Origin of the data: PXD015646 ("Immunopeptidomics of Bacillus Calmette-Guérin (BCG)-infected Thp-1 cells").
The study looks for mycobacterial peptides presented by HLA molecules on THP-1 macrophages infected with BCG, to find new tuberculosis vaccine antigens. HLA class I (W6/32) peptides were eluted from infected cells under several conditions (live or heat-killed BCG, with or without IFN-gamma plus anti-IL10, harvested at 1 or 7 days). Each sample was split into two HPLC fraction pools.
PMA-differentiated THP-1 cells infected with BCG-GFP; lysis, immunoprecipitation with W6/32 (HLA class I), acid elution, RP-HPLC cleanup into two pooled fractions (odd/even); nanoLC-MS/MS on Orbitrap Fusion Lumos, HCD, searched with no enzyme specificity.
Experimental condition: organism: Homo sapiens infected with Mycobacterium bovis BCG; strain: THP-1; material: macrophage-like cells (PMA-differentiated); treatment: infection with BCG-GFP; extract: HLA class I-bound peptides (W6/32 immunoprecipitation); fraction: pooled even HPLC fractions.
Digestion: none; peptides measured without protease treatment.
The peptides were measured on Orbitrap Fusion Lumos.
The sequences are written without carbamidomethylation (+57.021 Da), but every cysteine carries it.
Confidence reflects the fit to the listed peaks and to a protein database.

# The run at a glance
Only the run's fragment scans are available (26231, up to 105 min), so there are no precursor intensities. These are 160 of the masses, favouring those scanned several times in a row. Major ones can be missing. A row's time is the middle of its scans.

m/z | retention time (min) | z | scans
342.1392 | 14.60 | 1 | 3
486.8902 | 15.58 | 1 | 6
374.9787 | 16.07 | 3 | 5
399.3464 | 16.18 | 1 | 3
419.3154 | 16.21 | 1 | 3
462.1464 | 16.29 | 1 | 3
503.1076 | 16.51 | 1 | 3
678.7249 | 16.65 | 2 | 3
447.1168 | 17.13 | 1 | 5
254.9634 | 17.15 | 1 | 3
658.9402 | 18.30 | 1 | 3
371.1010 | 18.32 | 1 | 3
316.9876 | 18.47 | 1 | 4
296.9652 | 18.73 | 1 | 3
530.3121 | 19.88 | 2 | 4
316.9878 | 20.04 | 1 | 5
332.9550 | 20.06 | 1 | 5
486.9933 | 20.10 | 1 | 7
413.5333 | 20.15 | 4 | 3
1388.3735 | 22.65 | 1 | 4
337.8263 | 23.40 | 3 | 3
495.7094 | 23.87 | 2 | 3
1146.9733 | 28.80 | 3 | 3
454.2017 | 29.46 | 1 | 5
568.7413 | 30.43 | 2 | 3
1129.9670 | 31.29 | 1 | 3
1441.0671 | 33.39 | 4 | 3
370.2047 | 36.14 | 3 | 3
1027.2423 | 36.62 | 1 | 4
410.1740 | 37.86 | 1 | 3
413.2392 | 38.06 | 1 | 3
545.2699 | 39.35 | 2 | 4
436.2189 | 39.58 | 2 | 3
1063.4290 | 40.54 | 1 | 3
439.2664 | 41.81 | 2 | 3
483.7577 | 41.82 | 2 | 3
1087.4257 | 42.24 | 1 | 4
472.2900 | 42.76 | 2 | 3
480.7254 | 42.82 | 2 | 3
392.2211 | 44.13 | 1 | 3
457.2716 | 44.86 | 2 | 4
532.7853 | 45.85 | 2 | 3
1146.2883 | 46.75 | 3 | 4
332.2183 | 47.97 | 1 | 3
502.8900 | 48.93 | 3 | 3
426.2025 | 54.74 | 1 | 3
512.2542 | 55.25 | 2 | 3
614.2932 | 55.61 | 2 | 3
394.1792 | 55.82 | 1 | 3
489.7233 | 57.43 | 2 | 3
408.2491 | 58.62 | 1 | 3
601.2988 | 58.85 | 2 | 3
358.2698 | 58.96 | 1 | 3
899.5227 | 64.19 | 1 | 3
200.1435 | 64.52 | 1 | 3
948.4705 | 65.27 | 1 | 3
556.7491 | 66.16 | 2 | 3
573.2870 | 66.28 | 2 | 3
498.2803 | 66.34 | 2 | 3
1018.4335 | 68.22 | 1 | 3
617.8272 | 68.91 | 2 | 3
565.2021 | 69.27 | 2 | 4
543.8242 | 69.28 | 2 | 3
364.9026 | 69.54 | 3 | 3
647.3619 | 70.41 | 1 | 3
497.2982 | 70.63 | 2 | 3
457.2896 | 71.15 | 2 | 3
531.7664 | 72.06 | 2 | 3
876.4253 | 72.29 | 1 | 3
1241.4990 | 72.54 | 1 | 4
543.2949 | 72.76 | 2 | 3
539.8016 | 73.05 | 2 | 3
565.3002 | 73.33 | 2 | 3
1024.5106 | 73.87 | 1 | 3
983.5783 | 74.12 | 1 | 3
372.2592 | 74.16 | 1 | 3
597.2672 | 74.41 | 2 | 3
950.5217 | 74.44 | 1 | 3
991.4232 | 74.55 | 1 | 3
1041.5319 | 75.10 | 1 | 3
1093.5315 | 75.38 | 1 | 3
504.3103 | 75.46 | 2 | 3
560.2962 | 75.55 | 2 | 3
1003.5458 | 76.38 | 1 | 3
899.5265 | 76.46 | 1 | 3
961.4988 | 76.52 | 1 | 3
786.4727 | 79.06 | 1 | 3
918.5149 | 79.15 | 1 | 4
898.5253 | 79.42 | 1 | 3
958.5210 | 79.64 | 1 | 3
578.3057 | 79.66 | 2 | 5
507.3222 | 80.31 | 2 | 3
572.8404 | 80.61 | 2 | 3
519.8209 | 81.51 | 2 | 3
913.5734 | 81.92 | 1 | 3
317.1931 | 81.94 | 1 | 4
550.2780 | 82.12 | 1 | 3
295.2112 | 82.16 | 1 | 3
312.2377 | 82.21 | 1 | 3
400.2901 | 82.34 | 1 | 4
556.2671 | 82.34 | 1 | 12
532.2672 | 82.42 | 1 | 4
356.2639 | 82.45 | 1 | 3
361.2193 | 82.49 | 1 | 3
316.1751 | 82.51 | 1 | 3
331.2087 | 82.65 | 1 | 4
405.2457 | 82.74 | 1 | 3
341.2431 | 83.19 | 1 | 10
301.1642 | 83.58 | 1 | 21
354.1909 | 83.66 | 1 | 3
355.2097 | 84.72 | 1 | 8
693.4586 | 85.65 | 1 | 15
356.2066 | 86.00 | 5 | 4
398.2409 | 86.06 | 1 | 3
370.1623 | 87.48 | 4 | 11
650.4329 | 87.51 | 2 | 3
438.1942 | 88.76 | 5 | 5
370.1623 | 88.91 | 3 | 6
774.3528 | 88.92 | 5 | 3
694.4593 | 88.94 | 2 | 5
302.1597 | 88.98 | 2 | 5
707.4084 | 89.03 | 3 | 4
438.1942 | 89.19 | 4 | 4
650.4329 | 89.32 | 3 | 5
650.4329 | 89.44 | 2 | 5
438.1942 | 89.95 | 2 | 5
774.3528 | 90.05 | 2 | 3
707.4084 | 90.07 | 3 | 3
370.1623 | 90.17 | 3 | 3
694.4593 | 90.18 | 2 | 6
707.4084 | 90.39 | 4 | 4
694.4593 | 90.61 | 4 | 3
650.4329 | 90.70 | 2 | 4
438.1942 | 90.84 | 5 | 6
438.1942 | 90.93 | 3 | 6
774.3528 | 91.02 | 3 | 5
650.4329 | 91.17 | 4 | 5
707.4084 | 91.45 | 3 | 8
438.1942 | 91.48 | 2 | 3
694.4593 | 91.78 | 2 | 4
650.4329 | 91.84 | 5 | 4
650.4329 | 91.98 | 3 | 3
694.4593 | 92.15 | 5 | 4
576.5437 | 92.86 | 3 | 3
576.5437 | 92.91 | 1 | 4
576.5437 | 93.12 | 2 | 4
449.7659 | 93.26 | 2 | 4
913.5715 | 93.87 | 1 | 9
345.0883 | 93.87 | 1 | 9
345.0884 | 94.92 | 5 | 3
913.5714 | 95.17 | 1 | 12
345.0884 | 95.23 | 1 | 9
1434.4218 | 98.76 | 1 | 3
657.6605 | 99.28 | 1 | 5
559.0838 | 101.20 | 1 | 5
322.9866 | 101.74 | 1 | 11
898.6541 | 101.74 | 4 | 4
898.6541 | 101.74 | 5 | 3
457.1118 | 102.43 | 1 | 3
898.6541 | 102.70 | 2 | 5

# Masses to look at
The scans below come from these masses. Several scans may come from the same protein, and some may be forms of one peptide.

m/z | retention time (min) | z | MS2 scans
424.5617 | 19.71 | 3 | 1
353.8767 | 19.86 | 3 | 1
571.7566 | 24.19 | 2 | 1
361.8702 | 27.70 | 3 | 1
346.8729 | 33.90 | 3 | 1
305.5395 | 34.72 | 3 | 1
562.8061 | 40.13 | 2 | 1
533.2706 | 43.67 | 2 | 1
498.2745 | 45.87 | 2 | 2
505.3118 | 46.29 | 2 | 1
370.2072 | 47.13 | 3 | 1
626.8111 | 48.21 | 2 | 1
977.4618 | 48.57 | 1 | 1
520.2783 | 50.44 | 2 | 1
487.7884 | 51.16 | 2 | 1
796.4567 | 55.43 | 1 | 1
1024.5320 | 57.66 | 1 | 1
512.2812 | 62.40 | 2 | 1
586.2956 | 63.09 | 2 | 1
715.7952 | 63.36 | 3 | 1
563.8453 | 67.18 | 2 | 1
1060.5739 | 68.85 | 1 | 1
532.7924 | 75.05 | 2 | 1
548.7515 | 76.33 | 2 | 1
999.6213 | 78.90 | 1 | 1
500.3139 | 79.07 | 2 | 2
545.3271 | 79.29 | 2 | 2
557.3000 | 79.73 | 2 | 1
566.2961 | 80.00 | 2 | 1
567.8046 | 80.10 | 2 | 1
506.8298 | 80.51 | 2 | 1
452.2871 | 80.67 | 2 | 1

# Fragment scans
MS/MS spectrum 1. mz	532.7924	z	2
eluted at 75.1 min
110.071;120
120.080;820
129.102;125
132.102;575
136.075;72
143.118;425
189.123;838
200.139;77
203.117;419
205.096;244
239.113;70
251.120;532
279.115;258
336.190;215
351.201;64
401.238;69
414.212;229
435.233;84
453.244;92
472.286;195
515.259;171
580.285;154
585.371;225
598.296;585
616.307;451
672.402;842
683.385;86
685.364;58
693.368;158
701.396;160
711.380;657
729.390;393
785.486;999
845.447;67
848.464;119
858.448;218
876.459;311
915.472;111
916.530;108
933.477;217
Peak assignments:
| m/z | ion |
|---|---|
| 132.102 | y1+ +L |
| 189.123 | y2+ +G |
| 336.190 | y3+ +F |
| 414.212 | b3+ +YLH |
| 515.259 | b4+ +T |
| 616.307 | b5+ +T |
| 729.390 | b6+ +I |
| 876.459 | b7+ +F |
| 933.477 | b8+ +G |
| 598.296 | b5-H2O+ |
| 711.380 | b6-H2O+ |
| 858.448 | b7-H2O+ |
| 915.472 | b8-H2O+ |
| 701.396 | a6+ |
| 848.464 | a7+ |
| 205.096 | FG internal |
| 239.113 | HT internal |
| 453.244 | LHTT internal |
| 110.071 | immonium H |
| 120.080 | immonium F |
| 136.075 | immonium Y |
Candidate: YLHTTIFGL
Chance of being right: 99%
From: GTP-binding protein 2 (GTPBP2, Q9BX10, Homo sapiens)

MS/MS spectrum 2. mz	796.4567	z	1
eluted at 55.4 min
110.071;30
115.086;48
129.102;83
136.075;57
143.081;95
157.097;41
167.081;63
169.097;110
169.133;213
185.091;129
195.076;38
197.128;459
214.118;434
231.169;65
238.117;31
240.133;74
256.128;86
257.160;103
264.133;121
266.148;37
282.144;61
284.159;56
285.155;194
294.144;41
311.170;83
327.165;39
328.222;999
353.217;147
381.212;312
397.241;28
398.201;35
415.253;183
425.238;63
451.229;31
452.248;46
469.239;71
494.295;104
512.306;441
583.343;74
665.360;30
Peak assignments:
| m/z | ion |
|---|---|
| 231.169 | y2+ +VL |
| 328.222 | y3+ +P |
| 415.253 | y4+ +S |
| 512.306 | y5+ +P |
| 583.343 | y6+ +A |
| 143.081 | b2+ +AA |
| 214.118 | b3+ +A |
| 285.155 | b4+ +A |
| 469.239 | b6+ +PS |
| 665.360 | b8+ +PV |
| 397.241 | y4-H2O+ |
| 494.295 | y5-H2O+ |
| 451.229 | b6-H2O+ |
| 115.086 | a2+ |
| 257.160 | a4+ |
| 157.097 | PS-CO internal |
| 167.081 | PS-H2O internal |
| 169.097 | AP internal |
| 169.133 | PV-CO internal |
| 185.091 | PS internal |
| 197.128 | PV internal |
| 238.117 | APS-H2O internal |
| 240.133 | AAP internal |
| 256.128 | APS internal |
| 264.133 | PSP-H2O internal |
| 266.148 | SPV-H2O internal |
| 282.144 | PSP internal |
| 284.159 | SPV internal |
| 311.170 | AAAP internal |
| 327.165 | AAPS internal |
| 381.212 | PSPV internal |
Candidate: AAAAPSPVL
Chance of being right: 99%
From: Single-stranded DNA-binding protein 2 (SSBP2, P81877, Homo sapiens) (or a close relative)

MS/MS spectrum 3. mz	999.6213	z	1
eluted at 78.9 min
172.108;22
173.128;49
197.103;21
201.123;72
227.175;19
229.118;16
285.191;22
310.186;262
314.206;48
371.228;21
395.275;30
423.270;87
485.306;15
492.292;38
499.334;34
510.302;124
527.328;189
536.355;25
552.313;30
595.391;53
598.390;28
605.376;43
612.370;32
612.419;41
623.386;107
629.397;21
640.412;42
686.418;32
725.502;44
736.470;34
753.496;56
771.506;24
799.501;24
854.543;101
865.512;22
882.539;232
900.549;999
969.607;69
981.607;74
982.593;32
Peak assignments:
| m/z | ion |
|---|---|
| 629.397 | y5+ |
| 686.418 | y6+ +G |
| 799.501 | y7+ +I |
| 201.123 | b2+ +SI |
| 314.206 | b3+ +I |
| 371.228 | b4+ +G |
| 527.328 | b5+ +R |
| 640.412 | b6+ +L |
| 753.496 | b7+ +L |
| 882.539 | b8+ +E |
| 229.118 | y2-H2O+ |
| 612.370 | y5-NH3+ |
| 510.302 | b5-NH3+ |
| 623.386 | b6-NH3+ |
| 736.470 | b7-NH3+ |
| 865.512 | b8-NH3+ |
| 173.128 | a2+ |
| 499.334 | a5+ |
| 612.419 | a6+ |
| 725.502 | a7+ |
| 854.543 | a8+ |
| 981.607 | prec-H2O+ |
| 982.593 | prec-NH3+ |
Candidate: SIIGRLLEV
Chance of being right: 99%
From: Serine/threonine-protein phosphatase PP1-alpha catalytic subunit (PPP1CA, P62136, Homo sapiens)

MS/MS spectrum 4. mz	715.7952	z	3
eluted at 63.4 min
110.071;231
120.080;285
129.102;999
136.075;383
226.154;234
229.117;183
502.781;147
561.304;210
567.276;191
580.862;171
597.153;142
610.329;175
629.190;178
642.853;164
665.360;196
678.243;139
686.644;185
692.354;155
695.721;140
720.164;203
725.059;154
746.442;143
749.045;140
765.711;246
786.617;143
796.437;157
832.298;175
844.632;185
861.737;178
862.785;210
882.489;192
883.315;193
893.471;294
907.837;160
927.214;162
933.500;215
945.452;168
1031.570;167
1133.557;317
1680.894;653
Peak assignments: no ion series assigned
Candidate: no confident match

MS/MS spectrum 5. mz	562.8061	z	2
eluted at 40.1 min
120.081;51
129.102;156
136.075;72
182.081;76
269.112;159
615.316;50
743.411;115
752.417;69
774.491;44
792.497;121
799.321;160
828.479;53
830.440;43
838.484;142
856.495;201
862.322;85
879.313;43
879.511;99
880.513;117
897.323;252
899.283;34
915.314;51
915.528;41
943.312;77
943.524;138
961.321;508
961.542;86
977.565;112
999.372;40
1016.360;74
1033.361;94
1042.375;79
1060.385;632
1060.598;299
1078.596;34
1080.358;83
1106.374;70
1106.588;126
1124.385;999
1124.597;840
Peak assignments:
| m/z | ion |
|---|---|
| 182.081 | y1+ +Y |
| 269.112 | y2+ +S |
| 752.417 | y6+ |
| 880.513 | y7+ +K |
| 977.565 | y8+ +P |
| 615.316 | b5+ |
| 743.411 | b6+ +K |
| 856.495 | b7+ +L |
| 943.524 | b8+ +S |
| 792.497 | b7-CH4SO+ |
| 838.484 | b7-H2O+ |
| 915.528 | a8+ |
| 1124.597 | prec+ |
| 136.075 | immonium Y |
Candidate: M(+15.99)PKELKLSY
Chance of being right: 99%
From: Caspase recruitment domain-containing protein 8 (CARD8, Q9Y2G2, Homo sapiens)

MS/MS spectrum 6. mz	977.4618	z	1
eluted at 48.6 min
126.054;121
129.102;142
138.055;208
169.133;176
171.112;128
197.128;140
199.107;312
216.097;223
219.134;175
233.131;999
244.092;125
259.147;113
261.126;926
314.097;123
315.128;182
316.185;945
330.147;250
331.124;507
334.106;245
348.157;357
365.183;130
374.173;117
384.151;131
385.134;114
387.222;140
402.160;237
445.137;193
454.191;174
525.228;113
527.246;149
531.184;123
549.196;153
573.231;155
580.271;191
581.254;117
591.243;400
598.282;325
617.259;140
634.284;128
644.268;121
Peak assignments:
| m/z | ion |
|---|---|
| 219.134 | y2+ +TV |
| 316.185 | y3+ +P |
| 387.222 | y4+ +A |
| 261.126 | b2+ +M(+15.99)L |
| 348.157 | b3+ +S |
| 591.243 | b5+ +QD |
| 197.128 | b2-CH4SO+ |
| 527.246 | b5-CH4SO+ |
| 573.231 | b5-H2O+ |
| 598.282 | b6-CH4SO+ |
| 644.268 | b6-H2O+ |
| 233.131 | a2+ |
| 171.112 | PT-CO internal |
| 199.107 | PT internal |
| 216.097 | SQ internal |
| 244.092 | QD internal |
| 315.128 | QDA internal |
| 331.124 | SQD internal |
| 402.160 | SQDA internal |
Candidate: M(+15.99)LSQDAPTV
Chance of being right: 99%
From: Nibrin (NBN, O60934, Homo sapiens)

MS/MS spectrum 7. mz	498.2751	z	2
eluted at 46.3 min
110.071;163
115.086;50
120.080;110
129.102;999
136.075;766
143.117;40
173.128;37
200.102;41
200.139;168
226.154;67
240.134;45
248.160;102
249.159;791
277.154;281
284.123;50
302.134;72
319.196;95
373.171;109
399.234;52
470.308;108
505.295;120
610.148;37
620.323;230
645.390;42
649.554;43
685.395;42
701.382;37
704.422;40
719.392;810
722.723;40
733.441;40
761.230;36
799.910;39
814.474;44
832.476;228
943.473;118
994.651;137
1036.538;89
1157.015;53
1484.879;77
Peak assignments:
| m/z | ion |
|---|---|
| 248.160 | y2+ +KT |
| 319.196 | y3+ +A |
| 505.295 | y5+ +SV |
| 620.323 | y6+ +D |
| 719.392 | y7+ +V |
| 832.476 | y8+ +L |
| 277.154 | b2+ +YL |
| 701.382 | y7-H2O+ |
| 249.159 | a2+ |
| 200.139 | AK internal |
| 284.123 | VDS-H2O internal |
| 302.134 | VDS internal |
| 373.171 | DSVA internal |
| 136.075 | immonium Y |
Candidate: YLVDSVAKT
Chance of being right: 98%
From: Dual specificity mitogen-activated protein kinase kinase 6 (MAP2K6, P52564, Homo sapiens) (or a close relative)

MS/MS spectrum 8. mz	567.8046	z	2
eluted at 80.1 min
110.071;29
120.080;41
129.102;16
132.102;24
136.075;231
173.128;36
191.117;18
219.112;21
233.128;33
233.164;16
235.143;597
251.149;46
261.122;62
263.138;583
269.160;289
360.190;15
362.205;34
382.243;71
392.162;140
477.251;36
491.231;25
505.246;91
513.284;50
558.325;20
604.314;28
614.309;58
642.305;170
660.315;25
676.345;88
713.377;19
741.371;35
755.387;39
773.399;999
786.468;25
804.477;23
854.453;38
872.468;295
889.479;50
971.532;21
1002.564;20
Peak assignments:
| m/z | ion |
|---|---|
| 132.102 | y1+ +L |
| 269.160 | y2+ +H |
| 382.243 | y3+ +I |
| 513.284 | y4+ +M |
| 676.345 | y5+ +Y |
| 773.399 | y6+ +P |
| 872.468 | y7+ +V |
| 971.532 | y8+ +V |
| 263.138 | b2+ +YV |
| 362.205 | b3+ +V |
| 251.149 | y2-H2O+ |
| 604.314 | b5-H2O+ |
| 235.143 | a2+ |
| 233.128 | PY-CO internal |
| 261.122 | PY internal |
| 360.190 | VPY internal |
| 392.162 | PYM internal |
| 491.231 | VPYM internal |
| 505.246 | PYMI internal |
| 642.305 | PYMIH internal |
| 110.071 | immonium H |
| 136.075 | immonium Y |
Candidate: YVVPYMIHL
Chance of being right: 99%
From: Sister chromatid cohesion protein PDS5 homolog A (PDS5A, Q29RF7, Homo sapiens)

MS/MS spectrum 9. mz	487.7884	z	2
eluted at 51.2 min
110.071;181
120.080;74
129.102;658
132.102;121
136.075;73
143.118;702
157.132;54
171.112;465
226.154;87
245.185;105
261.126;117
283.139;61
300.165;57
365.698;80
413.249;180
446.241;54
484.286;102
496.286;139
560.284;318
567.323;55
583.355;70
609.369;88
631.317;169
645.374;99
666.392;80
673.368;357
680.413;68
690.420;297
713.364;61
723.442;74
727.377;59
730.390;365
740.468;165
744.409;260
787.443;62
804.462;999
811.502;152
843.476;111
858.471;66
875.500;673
Peak assignments:
| m/z | ion |
|---|---|
| 132.102 | y1+ +L |
| 245.185 | y2+ +I |
| 690.420 | y6+ |
| 804.462 | y7+ +N |
| 875.500 | y8+ +A |
| 171.112 | b2+ +VA |
| 583.355 | b6+ |
| 730.390 | b7+ +M(+15.99) |
| 365.698 | b7++ |
| 843.476 | b8+ +I |
| 740.468 | y7-CH4SO+ |
| 787.443 | y7-NH3+ |
| 811.502 | y8-CH4SO+ |
| 858.471 | y8-NH3+ |
| 666.392 | b7-CH4SO+ |
| 713.364 | b7-NH3+ |
| 143.118 | a2+ |
| 261.126 | LM(+15.99) internal |
| 300.165 | NGK internal |
| 413.249 | NGKL internal |
| 446.241 | GKLM(+15.99) internal |
Candidate: VANGKLM(+15.99)IL
Chance of being right: 99%
From: Cobalamin trafficking protein CblD (MMADHC, Q9H3L0, Homo sapiens)

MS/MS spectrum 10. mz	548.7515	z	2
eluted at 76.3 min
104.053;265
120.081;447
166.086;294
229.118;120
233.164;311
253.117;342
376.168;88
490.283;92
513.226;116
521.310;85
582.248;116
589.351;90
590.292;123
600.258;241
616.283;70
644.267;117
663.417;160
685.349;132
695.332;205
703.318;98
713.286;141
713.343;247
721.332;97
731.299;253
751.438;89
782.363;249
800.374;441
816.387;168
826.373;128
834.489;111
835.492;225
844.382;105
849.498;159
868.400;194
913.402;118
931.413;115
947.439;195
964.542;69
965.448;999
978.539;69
Peak assignments:
| m/z | ion |
|---|---|
| 166.086 | y1+ +F |
| 253.117 | y2+ +S |
| 590.292 | y5+ +HSL |
| 721.332 | y6+ +M |
| 868.400 | y7+ +F |
| 965.448 | y8+ +P |
| 376.168 | b3+ +MPF |
| 644.267 | b5+ +MH |
| 731.299 | b6+ +S |
| 844.382 | b7+ +L |
| 931.413 | b8+ +S |
| 703.318 | y6-H2O+ |
| 947.439 | y8-H2O+ |
| 713.286 | b6-H2O+ |
| 826.373 | b7-H2O+ |
| 913.402 | b8-H2O+ |
| 816.387 | a7+ |
| 513.226 | PFMH internal |
| 600.258 | PFMHS internal |
| 713.343 | PFMHSL internal |
| 104.053 | immonium M |
| 120.081 | immonium F |
Candidate: MPFMHSLSF
Chance of being right: 99%
From: Histone-lysine N-methyltransferase ASH1L (ASH1L, Q9NR48, Homo sapiens)

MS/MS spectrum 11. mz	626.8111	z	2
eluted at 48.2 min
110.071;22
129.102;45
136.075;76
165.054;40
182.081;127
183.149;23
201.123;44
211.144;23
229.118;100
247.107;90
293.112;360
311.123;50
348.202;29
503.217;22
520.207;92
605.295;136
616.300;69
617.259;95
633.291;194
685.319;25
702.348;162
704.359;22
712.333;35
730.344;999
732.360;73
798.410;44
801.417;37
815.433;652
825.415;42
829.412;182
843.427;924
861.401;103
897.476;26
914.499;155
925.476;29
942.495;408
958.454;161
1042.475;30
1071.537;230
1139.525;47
Peak assignments:
| m/z | ion |
|---|---|
| 182.081 | y1+ +Y |
| 311.123 | y2+ +E |
| 1042.475 | y8+ |
| 1139.525 | y9+ +P |
| 211.144 | b2+ +LP |
| 348.202 | b3+ +H |
| 616.300 | b5+ +MH |
| 730.344 | b6+ +N |
| 843.427 | b7+ +I |
| 942.495 | b8+ +V |
| 1071.537 | b9+ +E |
| 293.112 | y2-H2O+ |
| 712.333 | b6-H2O+ |
| 825.415 | b7-H2O+ |
| 925.476 | b8-NH3+ |
| 183.149 | a2+ |
| 702.348 | a6+ |
| 815.433 | a7+ |
| 914.499 | a8+ |
| 201.123 | VE-CO internal |
| 229.118 | VE internal |
| 503.217 | PHMH internal |
| 520.207 | HMHN internal |
| 617.259 | PHMHN internal |
| 110.071 | immonium H |
| 136.075 | immonium Y |
Candidate: LPHMHNIVEY
Chance of being right: 99%
From: Transportin-1 (TNPO1, Q92973, Homo sapiens)

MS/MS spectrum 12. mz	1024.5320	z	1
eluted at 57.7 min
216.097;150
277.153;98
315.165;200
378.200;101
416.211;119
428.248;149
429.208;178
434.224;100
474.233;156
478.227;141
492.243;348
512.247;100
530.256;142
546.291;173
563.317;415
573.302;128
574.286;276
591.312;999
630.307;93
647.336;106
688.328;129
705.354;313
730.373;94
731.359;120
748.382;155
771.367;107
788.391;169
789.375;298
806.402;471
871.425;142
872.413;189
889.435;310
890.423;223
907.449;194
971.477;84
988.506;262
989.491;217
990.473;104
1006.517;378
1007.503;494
Peak assignments:
| m/z | ion |
|---|---|
| 434.224 | y4+ |
| 647.336 | y6+ +NV |
| 748.382 | y7+ +T |
| 277.153 | b2+ +YL |
| 378.200 | b3+ +T |
| 492.243 | b4+ +N |
| 591.312 | b5+ +V |
| 705.354 | b6+ +N |
| 806.402 | b7+ +T |
| 907.449 | b8+ +T |
| 416.211 | y4-H2O+ |
| 630.307 | y6-NH3+ |
| 730.373 | y7-H2O+ |
| 731.359 | y7-NH3+ |
| 474.233 | b4-H2O+ |
| 573.302 | b5-H2O+ |
| 574.286 | b5-NH3+ |
| 688.328 | b6-NH3+ |
| 788.391 | b7-H2O+ |
| 789.375 | b7-NH3+ |
| 889.435 | b8-H2O+ |
| 890.423 | b8-NH3+ |
| 563.317 | a5+ |
| 1006.517 | prec-H2O+ |
| 1007.503 | prec-NH3+ |
| 216.097 | TN internal |
| 315.165 | TNV internal |
| 428.248 | LTNV internal |
| 429.208 | TNVN internal |
Candidate: YLTNVNTTV
Chance of being right: 99%
From: Cohesin subunit SA-2 (STAG2, Q8N3U4, Homo sapiens)

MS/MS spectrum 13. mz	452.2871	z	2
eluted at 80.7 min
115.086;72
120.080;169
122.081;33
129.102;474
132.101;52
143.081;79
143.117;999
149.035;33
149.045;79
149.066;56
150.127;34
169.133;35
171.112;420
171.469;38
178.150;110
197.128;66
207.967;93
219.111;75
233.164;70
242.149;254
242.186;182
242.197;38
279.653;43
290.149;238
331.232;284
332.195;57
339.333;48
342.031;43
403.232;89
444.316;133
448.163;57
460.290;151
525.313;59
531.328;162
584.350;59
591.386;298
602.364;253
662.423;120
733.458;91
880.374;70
Peak assignments:
| m/z | ion |
|---|---|
| 132.101 | y1+ +I |
| 331.232 | y3+ +KA |
| 444.316 | y4+ +L |
| 591.386 | y5+ +F |
| 662.423 | y6+ +A |
| 733.458 | y7+ +A |
| 171.112 | b2+ +GL |
| 242.149 | b3+ +A |
| 143.117 | a2+ |
| 115.086 | AA-CO internal |
| 143.081 | AA internal |
| 219.111 | AF internal |
| 242.186 | LK internal |
| 290.149 | AAF internal |
| 332.195 | AFL internal |
| 403.232 | LAAF internal |
| 460.290 | AFLK internal |
| 120.080 | immonium F |
Candidate: GLAAFLKAI
Chance of being right: 99%
From: Splicing factor 3B subunit 1 (SF3B1, O75533, Homo sapiens)

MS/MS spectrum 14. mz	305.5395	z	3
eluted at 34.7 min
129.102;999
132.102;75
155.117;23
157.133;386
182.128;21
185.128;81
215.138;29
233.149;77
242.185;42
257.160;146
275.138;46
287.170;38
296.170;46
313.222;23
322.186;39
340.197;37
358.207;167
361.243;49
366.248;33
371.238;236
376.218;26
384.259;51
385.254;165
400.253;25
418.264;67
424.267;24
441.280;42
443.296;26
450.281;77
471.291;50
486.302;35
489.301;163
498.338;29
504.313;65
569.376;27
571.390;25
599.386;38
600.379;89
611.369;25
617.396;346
Peak assignments:
| m/z | ion |
|---|---|
| 132.102 | y1+ +L |
| 233.149 | y2+ +T |
| 361.243 | y3+ +K |
| 418.264 | y4+ +G |
| 489.301 | y5+ +A |
| 617.396 | y6+ +K |
| 185.128 | b2+ +IA |
| 215.138 | y2-H2O+ |
| 400.253 | y4-H2O+ |
| 471.291 | y5-H2O+ |
| 599.386 | y6-H2O+ |
| 157.133 | a2+ |
| 257.160 | KAG internal |
| 287.170 | GKT internal |
| 313.222 | ALK internal |
| 358.207 | AGKT internal |
| 384.259 | ALKA internal |
| 385.254 | KAGK internal |
Candidate: IALKAGKTL
Chance of being right: 99%
From: Clathrin heavy chain 1 (CLTC, Q00610, Homo sapiens) (or a close relative)

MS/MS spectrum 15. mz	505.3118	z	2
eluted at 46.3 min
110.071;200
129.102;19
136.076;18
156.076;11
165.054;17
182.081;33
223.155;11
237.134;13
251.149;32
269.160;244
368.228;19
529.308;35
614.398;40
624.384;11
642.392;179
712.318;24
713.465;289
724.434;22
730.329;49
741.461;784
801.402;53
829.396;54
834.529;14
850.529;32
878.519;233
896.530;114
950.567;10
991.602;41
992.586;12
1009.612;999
Peak assignments:
| m/z | ion |
|---|---|
| 269.160 | y2+ +HL |
| 368.228 | y3+ +V |
| 529.308 | b5+ |
| 642.392 | b6+ +L |
| 741.461 | b7+ +V |
| 878.519 | b8+ +H |
| 251.149 | y2-H2O+ |
| 624.384 | b6-H2O+ |
| 724.434 | b7-NH3+ |
| 614.398 | a6+ |
| 713.465 | a7+ |
| 850.529 | a8+ |
| 1009.612 | prec+ |
| 237.134 | VH internal |
| 110.071 | immonium H |
Candidate: RLASTLVHL
Chance of being right: 99%
From: Clathrin heavy chain 1 (CLTC, Q00610, Homo sapiens) (or a close relative)

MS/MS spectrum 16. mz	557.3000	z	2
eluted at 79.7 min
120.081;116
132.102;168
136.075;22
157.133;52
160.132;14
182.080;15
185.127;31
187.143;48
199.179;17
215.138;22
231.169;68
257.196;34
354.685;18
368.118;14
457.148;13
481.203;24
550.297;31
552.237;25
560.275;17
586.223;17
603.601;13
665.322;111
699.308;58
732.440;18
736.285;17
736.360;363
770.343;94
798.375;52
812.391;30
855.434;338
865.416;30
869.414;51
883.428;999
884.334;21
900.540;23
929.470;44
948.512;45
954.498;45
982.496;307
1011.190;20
Peak assignments:
| m/z | ion |
|---|---|
| 132.102 | y1+ +L |
| 231.169 | y2+ +V |
| 929.470 | y8+ |
| 185.127 | b2+ +AL |
| 550.297 | b5+ +LDH |
| 665.322 | b6+ +D |
| 736.360 | b7+ +A |
| 883.428 | b8+ +F |
| 982.496 | b9+ +V |
| 798.375 | y7-H2O+ |
| 865.416 | b8-H2O+ |
| 157.133 | a2+ |
| 855.434 | a8+ |
| 954.498 | a9+ |
| 368.118 | DHD internal |
| 481.203 | LDHD internal |
| 120.081 | immonium F |
Candidate: ALLDHDAFVL
Chance of being right: 95%
From: Serine/threonine-protein phosphatase 6 regulatory ankyrin repeat subunit C (ANKRD52, Q8NB46, Homo sapiens)

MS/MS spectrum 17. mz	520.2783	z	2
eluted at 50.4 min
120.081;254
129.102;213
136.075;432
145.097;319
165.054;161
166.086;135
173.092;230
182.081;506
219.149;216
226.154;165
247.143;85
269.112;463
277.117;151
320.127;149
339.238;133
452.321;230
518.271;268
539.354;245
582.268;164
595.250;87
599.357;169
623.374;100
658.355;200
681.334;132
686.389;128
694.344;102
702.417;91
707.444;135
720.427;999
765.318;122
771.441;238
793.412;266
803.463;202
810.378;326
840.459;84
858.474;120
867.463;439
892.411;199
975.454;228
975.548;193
Peak assignments:
| m/z | ion |
|---|---|
| 182.081 | y1+ +Y |
| 269.112 | y2+ +S |
| 623.374 | y5+ +KLL |
| 720.427 | y6+ +P |
| 867.463 | y7+ +M(+15.99) |
| 173.092 | b2+ +TA |
| 320.127 | b3+ +M(+15.99) |
| 658.355 | b6+ +PKL |
| 771.441 | b7+ +L |
| 858.474 | b8+ +S |
| 702.417 | y6-H2O+ |
| 803.463 | y7-CH4SO+ |
| 707.444 | b7-CH4SO+ |
| 840.459 | b8-H2O+ |
| 145.097 | a2+ |
| 226.154 | PK internal |
| 339.238 | PKL internal |
| 452.321 | PKLL internal |
| 539.354 | PKLLS internal |
| 136.075 | immonium Y |
Candidate: TAM(+15.99)PKLLSY
Chance of being right: 99%
From: snRNA-activating protein complex subunit 1 (SNAPC1, Q16533, Homo sapiens)

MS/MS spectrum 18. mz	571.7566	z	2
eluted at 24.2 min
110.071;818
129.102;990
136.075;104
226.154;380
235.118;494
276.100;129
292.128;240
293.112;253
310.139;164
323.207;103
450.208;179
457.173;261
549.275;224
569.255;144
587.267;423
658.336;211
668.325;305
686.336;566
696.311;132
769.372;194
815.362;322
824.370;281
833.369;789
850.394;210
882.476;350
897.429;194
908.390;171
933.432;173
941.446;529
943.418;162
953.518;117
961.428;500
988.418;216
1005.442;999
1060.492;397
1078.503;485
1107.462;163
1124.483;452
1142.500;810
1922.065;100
Peak assignments:
| m/z | ion |
|---|---|
| 310.139 | y2+ +QY |
| 457.173 | y3+ +M(+15.99) |
| 908.390 | y7+ |
| 1005.442 | y8+ +P |
| 235.118 | b2+ +HP |
| 450.208 | b4+ +SQ |
| 587.267 | b5+ +H |
| 686.336 | b6+ +V |
| 833.369 | b7+ +M(+15.99) |
| 961.428 | b8+ +Q |
| 292.128 | y2-H2O+ |
| 293.112 | y2-NH3+ |
| 941.446 | y8-CH4SO+ |
| 988.418 | y8-NH3+ |
| 569.255 | b5-H2O+ |
| 668.325 | b6-H2O+ |
| 769.372 | b7-CH4SO+ |
| 815.362 | b7-H2O+ |
| 897.429 | b8-CH4SO+ |
| 943.418 | b8-H2O+ |
| 658.336 | a6+ |
| 933.432 | a8+ |
| 1142.500 | prec+ |
| 276.100 | M(+15.99)Q internal |
| 549.275 | PSQHV internal |
| 696.311 | PSQHVM(+15.99) internal |
| 110.071 | immonium H |
| 136.075 | immonium Y |
Candidate: HPSQHVM(+15.99)QY
Chance of being right: 99%
From: Transcription factor 20 (TCF20, Q9UGU0, Homo sapiens)

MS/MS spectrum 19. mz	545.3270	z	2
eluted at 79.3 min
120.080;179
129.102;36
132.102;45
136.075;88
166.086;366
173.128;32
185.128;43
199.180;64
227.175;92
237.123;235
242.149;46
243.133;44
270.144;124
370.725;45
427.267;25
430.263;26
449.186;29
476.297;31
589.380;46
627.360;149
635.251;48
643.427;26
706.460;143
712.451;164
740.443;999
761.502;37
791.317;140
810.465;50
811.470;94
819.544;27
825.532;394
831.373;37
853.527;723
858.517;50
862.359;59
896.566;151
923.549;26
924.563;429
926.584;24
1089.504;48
Peak assignments:
| m/z | ion |
|---|---|
| 166.086 | y1+ +F |
| 237.123 | y2+ +A |
| 926.584 | y8+ |
| 627.360 | b5+ |
| 740.443 | b6+ +L |
| 370.725 | b6++ |
| 853.527 | b7+ +I |
| 427.267 | b7++ |
| 924.563 | b8+ +A |
| 712.451 | a6+ |
| 825.532 | a7+ |
| 896.566 | a8+ |
| 185.128 | IA internal |
| 199.180 | LL-CO internal |
| 227.175 | LL internal |
| 120.080 | immonium F |
| 136.075 | immonium Y |
Candidate: YPRPLLIAF
Chance of being right: 98%
From: Protein orai-2 (ORAI2, Q96SN7, Homo sapiens)

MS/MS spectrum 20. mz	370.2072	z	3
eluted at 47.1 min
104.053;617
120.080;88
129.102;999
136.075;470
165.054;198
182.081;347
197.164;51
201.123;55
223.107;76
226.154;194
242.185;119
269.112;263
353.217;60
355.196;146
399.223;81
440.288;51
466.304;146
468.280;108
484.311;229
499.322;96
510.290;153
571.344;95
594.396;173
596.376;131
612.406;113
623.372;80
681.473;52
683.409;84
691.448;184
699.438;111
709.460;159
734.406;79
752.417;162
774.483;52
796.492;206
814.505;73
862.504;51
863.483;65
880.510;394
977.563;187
Against scan 5, this peptide measures about 16.00 Da lighter. Shared peaks include scan 5's y1+, y2+, y6+, y7+ and y8+.
Peak assignments:
| m/z | ion |
|---|---|
| 182.081 | y1+ +Y |
| 269.112 | y2+ +S |
| 510.290 | y4+ +KL |
| 623.372 | y5+ +L |
| 752.417 | y6+ +E |
| 880.510 | y7+ +K |
| 977.563 | y8+ +P |
| 734.406 | y6-H2O+ |
| 862.504 | y7-H2O+ |
| 863.483 | y7-NH3+ |
| 201.123 | LS internal |
| 226.154 | PK internal |
| 242.185 | LK internal |
| 355.196 | PKE internal |
| 468.280 | PKEL internal |
| 484.311 | ELKL internal |
| 499.322 | KELK internal |
| 596.376 | PKELK internal |
| 709.460 | PKELKL internal |
| 104.053 | immonium M |
| 136.075 | immonium Y |
Candidate: MPKELKLSY
Chance of being right: 99%
From: Caspase recruitment domain-containing protein 8 (CARD8, Q9Y2G2, Homo sapiens)

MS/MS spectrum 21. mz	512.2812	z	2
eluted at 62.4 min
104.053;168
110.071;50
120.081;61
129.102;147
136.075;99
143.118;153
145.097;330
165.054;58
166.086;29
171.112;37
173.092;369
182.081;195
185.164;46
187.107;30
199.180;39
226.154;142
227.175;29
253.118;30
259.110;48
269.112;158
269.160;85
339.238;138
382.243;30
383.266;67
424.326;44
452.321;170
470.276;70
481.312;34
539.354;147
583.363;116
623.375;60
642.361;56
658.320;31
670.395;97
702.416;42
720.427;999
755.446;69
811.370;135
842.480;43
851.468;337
Relative to scan 17, this peptide measures about 15.99 Da lighter. Recurring here: scan 17's b2+, y1+, y2+, y5+ and y6+. Shifted by that mass: that scan's b6+ to 642.361, b7+ to 755.446, b8+ to 842.480, y7+ to 851.468.
Peak assignments:
| m/z | ion |
|---|---|
| 182.081 | y1+ +Y |
| 269.112 | y2+ +S |
| 623.375 | y5+ +KLL |
| 720.427 | y6+ +P |
| 851.468 | y7+ +M |
| 173.092 | b2+ +TA |
| 642.361 | b6+ |
| 755.446 | b7+ +L |
| 842.480 | b8+ +S |
| 702.416 | y6-H2O+ |
| 145.097 | a2+ |
| 199.180 | LL-CO internal |
| 226.154 | PK internal |
| 227.175 | LL internal |
| 339.238 | PKL internal |
| 452.321 | PKLL internal |
| 470.276 | MPKL internal |
| 539.354 | PKLLS internal |
| 104.053 | immonium M |
| 136.075 | immonium Y |
Candidate: TAMPKLLSY
Chance of being right: 99%
From: snRNA-activating protein complex subunit 1 (SNAPC1, Q16533, Homo sapiens)

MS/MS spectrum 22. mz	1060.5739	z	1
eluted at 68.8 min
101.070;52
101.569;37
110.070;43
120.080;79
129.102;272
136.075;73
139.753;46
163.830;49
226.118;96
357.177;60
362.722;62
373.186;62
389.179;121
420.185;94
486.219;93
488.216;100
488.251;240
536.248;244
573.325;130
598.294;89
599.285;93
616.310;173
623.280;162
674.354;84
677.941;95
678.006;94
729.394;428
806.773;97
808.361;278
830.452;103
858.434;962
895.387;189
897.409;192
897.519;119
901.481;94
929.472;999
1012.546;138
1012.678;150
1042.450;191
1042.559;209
Peak assignments:
| m/z | ion |
|---|---|
| 573.325 | y5+ |
| 488.251 | b4+ |
| 616.310 | b5+ +Q |
| 729.394 | b6+ +L |
| 858.434 | b7+ +E |
| 929.472 | b8+ +A |
| 598.294 | b5-H2O+ |
| 599.285 | b5-NH3+ |
| 901.481 | a8+ |
| 1042.559 | prec-H2O+ |
| 357.177 | DQL internal |
| 486.219 | DQLE internal |
| 488.216 | LMDQ internal |
| 101.070 | immonium Q |
Candidate: KLMDQLEAL
Chance of being right: 99%
From: Vacuolar protein sorting-associated protein VTA1 homolog (VTA1, Q9NP79, Homo sapiens)

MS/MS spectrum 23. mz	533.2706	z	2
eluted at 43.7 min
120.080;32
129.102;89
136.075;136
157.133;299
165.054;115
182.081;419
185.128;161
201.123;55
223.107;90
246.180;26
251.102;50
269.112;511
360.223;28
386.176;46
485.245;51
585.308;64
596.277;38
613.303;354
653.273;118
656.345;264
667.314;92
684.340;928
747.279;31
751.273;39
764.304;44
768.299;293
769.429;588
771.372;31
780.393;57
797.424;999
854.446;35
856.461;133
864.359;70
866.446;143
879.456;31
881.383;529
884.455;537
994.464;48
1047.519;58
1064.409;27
Peak assignments:
| m/z | ion |
|---|---|
| 182.081 | y1+ +Y |
| 269.112 | y2+ +S |
| 386.176 | b3+ +NDR |
| 485.245 | b4+ +V |
| 613.303 | b5+ +Q |
| 684.340 | b6+ +A |
| 797.424 | b7+ +L |
| 884.455 | b8+ +S |
| 251.102 | y2-H2O+ |
| 596.277 | b5-NH3+ |
| 667.314 | b6-NH3+ |
| 780.393 | b7-NH3+ |
| 866.446 | b8-H2O+ |
| 585.308 | a5+ |
| 656.345 | a6+ |
| 769.429 | a7+ |
| 856.461 | a8+ |
| 157.133 | AL-CO internal |
| 185.128 | AL internal |
| 201.123 | LS internal |
| 136.075 | immonium Y |
Candidate: NDRVQALSY
Chance of being right: 99%
From: WD repeat and FYVE domain-containing protein 2 (WDFY2, Q96P53, Homo sapiens)

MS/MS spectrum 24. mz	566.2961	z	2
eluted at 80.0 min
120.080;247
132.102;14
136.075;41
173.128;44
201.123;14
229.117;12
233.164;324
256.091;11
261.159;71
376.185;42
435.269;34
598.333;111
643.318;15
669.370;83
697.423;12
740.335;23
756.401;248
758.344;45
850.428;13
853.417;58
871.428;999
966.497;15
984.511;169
Peak assignments:
| m/z | ion |
|---|---|
| 132.102 | y1+ +L |
| 435.269 | y3+ +FR |
| 598.333 | y4+ +Y |
| 669.370 | y5+ +A |
| 756.401 | y6+ +S |
| 871.428 | y7+ +D |
| 984.511 | y8+ +L |
| 261.159 | b2+ +FL |
| 376.185 | b3+ +D |
| 853.417 | y7-H2O+ |
| 966.497 | y8-H2O+ |
| 233.164 | a2+ |
| 201.123 | LD-CO internal |
| 229.117 | LD internal |
| 120.080 | immonium F |
| 136.075 | immonium Y |
Candidate: FLDSAYFRL
Chance of being right: 99%
From: Phospholipase DDHD1 (DDHD1, Q8NEL9, Homo sapiens)

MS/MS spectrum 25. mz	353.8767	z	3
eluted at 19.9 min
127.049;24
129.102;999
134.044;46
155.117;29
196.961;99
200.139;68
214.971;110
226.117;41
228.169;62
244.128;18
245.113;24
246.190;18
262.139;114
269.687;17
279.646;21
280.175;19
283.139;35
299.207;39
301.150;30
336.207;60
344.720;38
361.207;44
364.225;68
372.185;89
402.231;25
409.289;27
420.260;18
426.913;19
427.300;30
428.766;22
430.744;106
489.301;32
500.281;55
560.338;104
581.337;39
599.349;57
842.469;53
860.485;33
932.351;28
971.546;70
Peak assignments:
| m/z | ion |
|---|---|
| 134.044 | y1+ +D |
| 262.139 | y2+ +K |
| 361.207 | y3+ +V |
| 489.301 | y4+ +K |
| 560.338 | y5+ +A |
| 344.720 | y6++ +K |
| 402.231 | y7++ +D |
| 860.485 | y8+ +G |
| 430.744 | y8++ |
| 200.139 | b2+ +AK |
| 372.185 | b4+ +GD |
| 500.281 | b5+ +K |
| 244.128 | y2-H2O+ |
| 245.113 | y2-NH3+ |
| 336.207 | y6-NH3++ |
| 842.469 | y8-H2O+ |
| 971.546 | y9-NH3+ |
| 299.207 | AKV internal |
| 301.150 | KGD internal |
| 427.300 | KAKV internal |
Candidate: AKGDKAKVKD
Chance of being right: 99%
From: Non-histone chromosomal protein HMG-17 (HMGN2, P05204, Homo sapiens) (or a close relative)

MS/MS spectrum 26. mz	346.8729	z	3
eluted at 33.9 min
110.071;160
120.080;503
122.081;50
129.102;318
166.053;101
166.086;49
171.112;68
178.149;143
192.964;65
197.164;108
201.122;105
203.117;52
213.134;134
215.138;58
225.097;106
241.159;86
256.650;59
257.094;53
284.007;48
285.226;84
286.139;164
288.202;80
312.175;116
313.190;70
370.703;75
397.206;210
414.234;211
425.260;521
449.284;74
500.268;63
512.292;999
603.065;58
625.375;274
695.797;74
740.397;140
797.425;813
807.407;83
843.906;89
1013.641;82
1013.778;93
Peak assignments:
| m/z | ion |
|---|---|
| 288.202 | y2+ +RL |
| 425.260 | y3+ +H |
| 213.134 | y3++ |
| 512.292 | y4+ +S |
| 256.650 | y4++ |
| 625.375 | y5+ +I |
| 313.190 | y5++ |
| 740.397 | y6+ +D |
| 370.703 | y6++ |
| 797.425 | y7+ +G |
| 414.234 | b4+ |
| 397.206 | b4-NH3+ |
| 171.112 | LG internal |
| 201.122 | IS internal |
| 225.097 | SH internal |
| 286.139 | LGD internal |
| 110.071 | immonium H |
Candidate: KLGDISHRL
Chance of being right: 99%
From: Centrosomal protein of 89 kDa (CEP89, Q96ST8, Homo sapiens)

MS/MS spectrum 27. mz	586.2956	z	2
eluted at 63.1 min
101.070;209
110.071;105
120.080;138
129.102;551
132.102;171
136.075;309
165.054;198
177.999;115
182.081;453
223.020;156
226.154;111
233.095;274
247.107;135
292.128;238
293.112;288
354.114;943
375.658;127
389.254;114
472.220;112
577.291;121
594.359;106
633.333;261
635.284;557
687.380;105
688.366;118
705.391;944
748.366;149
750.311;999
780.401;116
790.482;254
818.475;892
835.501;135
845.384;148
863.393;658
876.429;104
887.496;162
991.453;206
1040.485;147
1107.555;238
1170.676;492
Peak assignments: no ion series assigned
Candidate: unidentified

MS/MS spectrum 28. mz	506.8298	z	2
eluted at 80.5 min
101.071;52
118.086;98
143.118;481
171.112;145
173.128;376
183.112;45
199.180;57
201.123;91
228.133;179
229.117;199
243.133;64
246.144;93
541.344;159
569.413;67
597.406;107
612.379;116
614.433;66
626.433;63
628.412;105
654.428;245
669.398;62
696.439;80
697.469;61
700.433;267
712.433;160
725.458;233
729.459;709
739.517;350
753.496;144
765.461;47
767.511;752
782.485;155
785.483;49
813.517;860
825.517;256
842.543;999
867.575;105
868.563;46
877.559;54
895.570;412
Peak assignments:
| m/z | ion |
|---|---|
| 118.086 | y1+ +V |
| 246.144 | y2+ +Q |
| 628.412 | y5+ +RLL |
| 729.459 | y6+ +T |
| 842.543 | y7+ +L |
| 171.112 | b2+ +GL |
| 541.344 | b5+ +LTR |
| 654.428 | b6+ +L |
| 767.511 | b7+ +L |
| 895.570 | b8+ +Q |
| 228.133 | y2-H2O+ |
| 229.117 | y2-NH3+ |
| 712.433 | y6-NH3+ |
| 825.517 | y7-NH3+ |
| 877.559 | b8-H2O+ |
| 143.118 | a2+ |
| 626.433 | a6+ |
| 739.517 | a7+ |
| 867.575 | a8+ |
| 101.071 | immonium Q |
Candidate: GLLTRLLQV
Chance of being right: 99%
From: Short transient receptor potential channel 4-associated protein (TRPC4AP, Q8TEL6, Homo sapiens)

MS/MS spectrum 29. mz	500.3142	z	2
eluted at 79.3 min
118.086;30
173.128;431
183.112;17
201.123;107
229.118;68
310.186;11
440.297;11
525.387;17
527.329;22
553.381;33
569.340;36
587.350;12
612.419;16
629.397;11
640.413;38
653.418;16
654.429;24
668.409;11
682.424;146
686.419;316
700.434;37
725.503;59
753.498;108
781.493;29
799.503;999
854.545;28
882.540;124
Same neutral mass as scan 3, at another charge and at about the same time. The peaks in common include scan 3's b2+, b5+, b6+, b7+, b8+, y5+, y6+ and y7+.
Peak assignments:
| m/z | ion |
|---|---|
| 118.086 | y1+ +V |
| 629.397 | y5+ |
| 686.419 | y6+ +G |
| 799.503 | y7+ +I |
| 201.123 | b2+ +SI |
| 527.329 | b5+ +IGR |
| 640.413 | b6+ +L |
| 753.498 | b7+ +L |
| 882.540 | b8+ +E |
| 229.118 | y2-H2O+ |
| 668.409 | y6-H2O+ |
| 781.493 | y7-H2O+ |
| 183.112 | b2-H2O+ |
| 173.128 | a2+ |
| 612.419 | a6+ |
| 725.503 | a7+ |
| 854.545 | a8+ |
| 440.297 | IIGR internal |
Candidate: SIIGRLLEV
Chance of being right: 99%
From: Serine/threonine-protein phosphatase PP1-alpha catalytic subunit (PPP1CA, P62136, Homo sapiens)

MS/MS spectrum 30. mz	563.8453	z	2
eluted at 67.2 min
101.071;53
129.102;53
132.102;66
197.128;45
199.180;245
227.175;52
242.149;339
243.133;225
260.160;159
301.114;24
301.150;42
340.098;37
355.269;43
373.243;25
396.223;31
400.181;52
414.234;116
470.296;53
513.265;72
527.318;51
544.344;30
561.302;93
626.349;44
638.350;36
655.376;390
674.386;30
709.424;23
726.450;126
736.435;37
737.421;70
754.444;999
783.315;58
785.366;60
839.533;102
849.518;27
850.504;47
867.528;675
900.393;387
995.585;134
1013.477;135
Peak assignments:
| m/z | ion |
|---|---|
| 132.102 | y1+ +L |
| 260.160 | y2+ +Q |
| 373.243 | y3+ +I |
| 355.269 | b3+ +KLI |
| 470.296 | b4+ +D |
| 527.318 | b5+ +G |
| 655.376 | b6+ +Q |
| 754.444 | b7+ +V |
| 867.528 | b8+ +I |
| 995.585 | b9+ +Q |
| 242.149 | y2-H2O+ |
| 243.133 | y2-NH3+ |
| 638.350 | b6-NH3+ |
| 736.435 | b7-H2O+ |
| 737.421 | b7-NH3+ |
| 849.518 | b8-H2O+ |
| 850.504 | b8-NH3+ |
| 726.450 | a7+ |
| 839.533 | a8+ |
| 199.180 | LI-CO internal |
| 227.175 | LI internal |
| 301.114 | DGQ internal |
| 400.181 | DGQV internal |
| 101.071 | immonium Q |
Candidate: KLIDGQVIQL
Chance of being right: 99%
From: Zinc finger protein 143 (ZNF143, P52747, Homo sapiens)

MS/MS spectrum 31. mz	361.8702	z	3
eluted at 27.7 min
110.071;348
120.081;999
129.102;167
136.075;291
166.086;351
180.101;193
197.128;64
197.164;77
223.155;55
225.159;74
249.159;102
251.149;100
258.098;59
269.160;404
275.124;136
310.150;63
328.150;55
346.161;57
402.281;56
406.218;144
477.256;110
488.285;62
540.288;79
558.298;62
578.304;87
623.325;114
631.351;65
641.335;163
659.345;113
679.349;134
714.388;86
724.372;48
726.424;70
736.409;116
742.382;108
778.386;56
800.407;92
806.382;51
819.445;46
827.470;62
Peak assignments:
| m/z | ion |
|---|---|
| 269.160 | y2+ +HL |
| 406.218 | y3+ +H |
| 477.256 | y4+ +A |
| 578.304 | y5+ +T |
| 679.349 | y6+ +T |
| 251.149 | y2-H2O+ |
| 225.159 | b2-NH3+ |
| 488.285 | b4-H2O+ |
| 310.150 | TAH internal |
| 346.161 | AHH internal |
| 110.071 | immonium H |
| 136.075 | immonium Y |
Candidate: KLYTTAHHL
Chance of being right: 99%
From: Zinc finger protein 143 (ZNF143, P52747, Homo sapiens)

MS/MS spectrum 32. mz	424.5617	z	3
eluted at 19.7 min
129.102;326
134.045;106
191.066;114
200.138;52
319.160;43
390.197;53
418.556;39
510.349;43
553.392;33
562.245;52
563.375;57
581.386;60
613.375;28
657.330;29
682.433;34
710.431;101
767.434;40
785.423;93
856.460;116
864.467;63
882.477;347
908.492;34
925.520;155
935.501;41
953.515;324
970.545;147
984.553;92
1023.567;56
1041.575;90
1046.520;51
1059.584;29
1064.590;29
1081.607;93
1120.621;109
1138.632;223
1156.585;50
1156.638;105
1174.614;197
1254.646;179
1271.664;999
Peak assignments:
| m/z | ion |
|---|---|
| 134.045 | y1+ +D |
| 191.066 | y2+ +G |
| 319.160 | y3+ +K |
| 390.197 | y4+ +A |
| 562.245 | y6+ +GD |
| 1046.520 | y10+ |
| 1174.614 | y11+ +K |
| 510.349 | b4+ |
| 581.386 | b5+ +A |
| 710.431 | b6+ +E |
| 882.477 | b8+ +GD |
| 953.515 | b9+ +A |
| 1081.607 | b10+ +K |
| 1138.632 | b11+ +G |
| 563.375 | b5-H2O+ |
| 864.467 | b8-H2O+ |
| 935.501 | b9-H2O+ |
| 1064.590 | b10-NH3+ |
| 1120.621 | b11-H2O+ |
| 553.392 | a5+ |
| 682.433 | a6+ |
| 925.520 | a9+ |
| 418.556 | prec-H2O+++ |
| 1271.664 | prec+ |
| 200.138 | KA internal |
Candidate: PKRKAEGDAKGD
Chance of being right: 99%
From: Non-histone chromosomal protein HMG-17 (HMGN2, P05204, Homo sapiens)

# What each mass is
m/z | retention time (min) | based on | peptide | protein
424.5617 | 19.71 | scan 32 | PKRKAEGDAKGD | HMGN2
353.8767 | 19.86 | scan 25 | AKGDKAKVKD | HMGN2 (or a close relative)
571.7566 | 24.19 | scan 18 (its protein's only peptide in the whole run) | HPSQHVM(+15.99)QY | TCF20 (rests on one peptide)
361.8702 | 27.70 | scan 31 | KLYTTAHHL | ZNF143
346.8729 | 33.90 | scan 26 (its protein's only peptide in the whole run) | KLGDISHRL | CEP89 (rests on one peptide)
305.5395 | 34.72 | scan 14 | IALKAGKTL | CLTC (or a close relative)
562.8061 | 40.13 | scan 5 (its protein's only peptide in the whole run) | M(+15.99)PKELKLSY | CARD8 (rests on one peptide)
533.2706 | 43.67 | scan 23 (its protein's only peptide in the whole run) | NDRVQALSY | WDFY2 (rests on one peptide)
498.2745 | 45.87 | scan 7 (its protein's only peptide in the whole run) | YLVDSVAKT | MAP2K6 (or a close relative) (rests on one peptide)
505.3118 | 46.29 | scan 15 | RLASTLVHL | CLTC (or a close relative)
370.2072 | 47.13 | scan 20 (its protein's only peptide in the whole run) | MPKELKLSY | CARD8 (rests on one peptide)
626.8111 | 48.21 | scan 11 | LPHMHNIVEY | TNPO1
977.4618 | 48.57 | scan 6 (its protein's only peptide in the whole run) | M(+15.99)LSQDAPTV | NBN (rests on one peptide)
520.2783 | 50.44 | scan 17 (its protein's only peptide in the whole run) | TAM(+15.99)PKLLSY | SNAPC1 (rests on one peptide)
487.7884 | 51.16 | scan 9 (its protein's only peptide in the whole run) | VANGKLM(+15.99)IL | MMADHC (rests on one peptide)
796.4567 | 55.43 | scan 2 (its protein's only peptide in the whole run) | AAAAPSPVL | SSBP2 (or a close relative) (rests on one peptide)
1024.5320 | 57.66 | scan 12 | YLTNVNTTV | STAG2
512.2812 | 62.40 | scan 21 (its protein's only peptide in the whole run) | TAMPKLLSY | SNAPC1 (rests on one peptide)
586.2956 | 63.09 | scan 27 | unknown | -
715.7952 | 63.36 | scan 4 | unknown | -
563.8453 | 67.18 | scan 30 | KLIDGQVIQL | ZNF143
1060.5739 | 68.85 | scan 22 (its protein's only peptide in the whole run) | KLMDQLEAL | VTA1 (rests on one peptide)
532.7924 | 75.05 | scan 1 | YLHTTIFGL | GTPBP2
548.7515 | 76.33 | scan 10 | MPFMHSLSF | ASH1L
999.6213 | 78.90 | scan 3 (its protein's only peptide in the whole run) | SIIGRLLEV | PPP1CA (rests on one peptide)
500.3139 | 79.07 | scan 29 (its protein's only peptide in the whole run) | SIIGRLLEV | PPP1CA (rests on one peptide)
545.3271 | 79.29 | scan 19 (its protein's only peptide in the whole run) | YPRPLLIAF | ORAI2 (rests on one peptide)
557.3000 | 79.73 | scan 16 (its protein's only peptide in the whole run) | ALLDHDAFVL | ANKRD52 (rests on one peptide)
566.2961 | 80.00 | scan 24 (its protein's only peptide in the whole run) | FLDSAYFRL | DDHD1 (rests on one peptide)
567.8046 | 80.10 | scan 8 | YVVPYMIHL | PDS5A
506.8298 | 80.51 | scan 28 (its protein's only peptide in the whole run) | GLLTRLLQV | TRPC4AP (rests on one peptide)
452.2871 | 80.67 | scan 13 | GLAAFLKAI | SF3B1

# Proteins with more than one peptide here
- Scans 14 and 15: 2 peptides of Clathrin heavy chain 1 (CLTC, Q00610, Homo sapiens). These scans cover residues 80-88 and 1226-1234 of its 1675 residues. Each could also come from a close relative.
- Scans 25 and 32: 2 peptides of Non-histone chromosomal protein HMG-17 (HMGN2, P05204, Homo sapiens). These scans cover residues 2-19 of its 90 residues. 1 of the peptides could also come from a close relative.
- Scans 30 and 31: 2 peptides of Zinc finger protein 143 (ZNF143, P52747, Homo sapiens). These scans cover residues 71-80 and 246-254 of its 638 residues.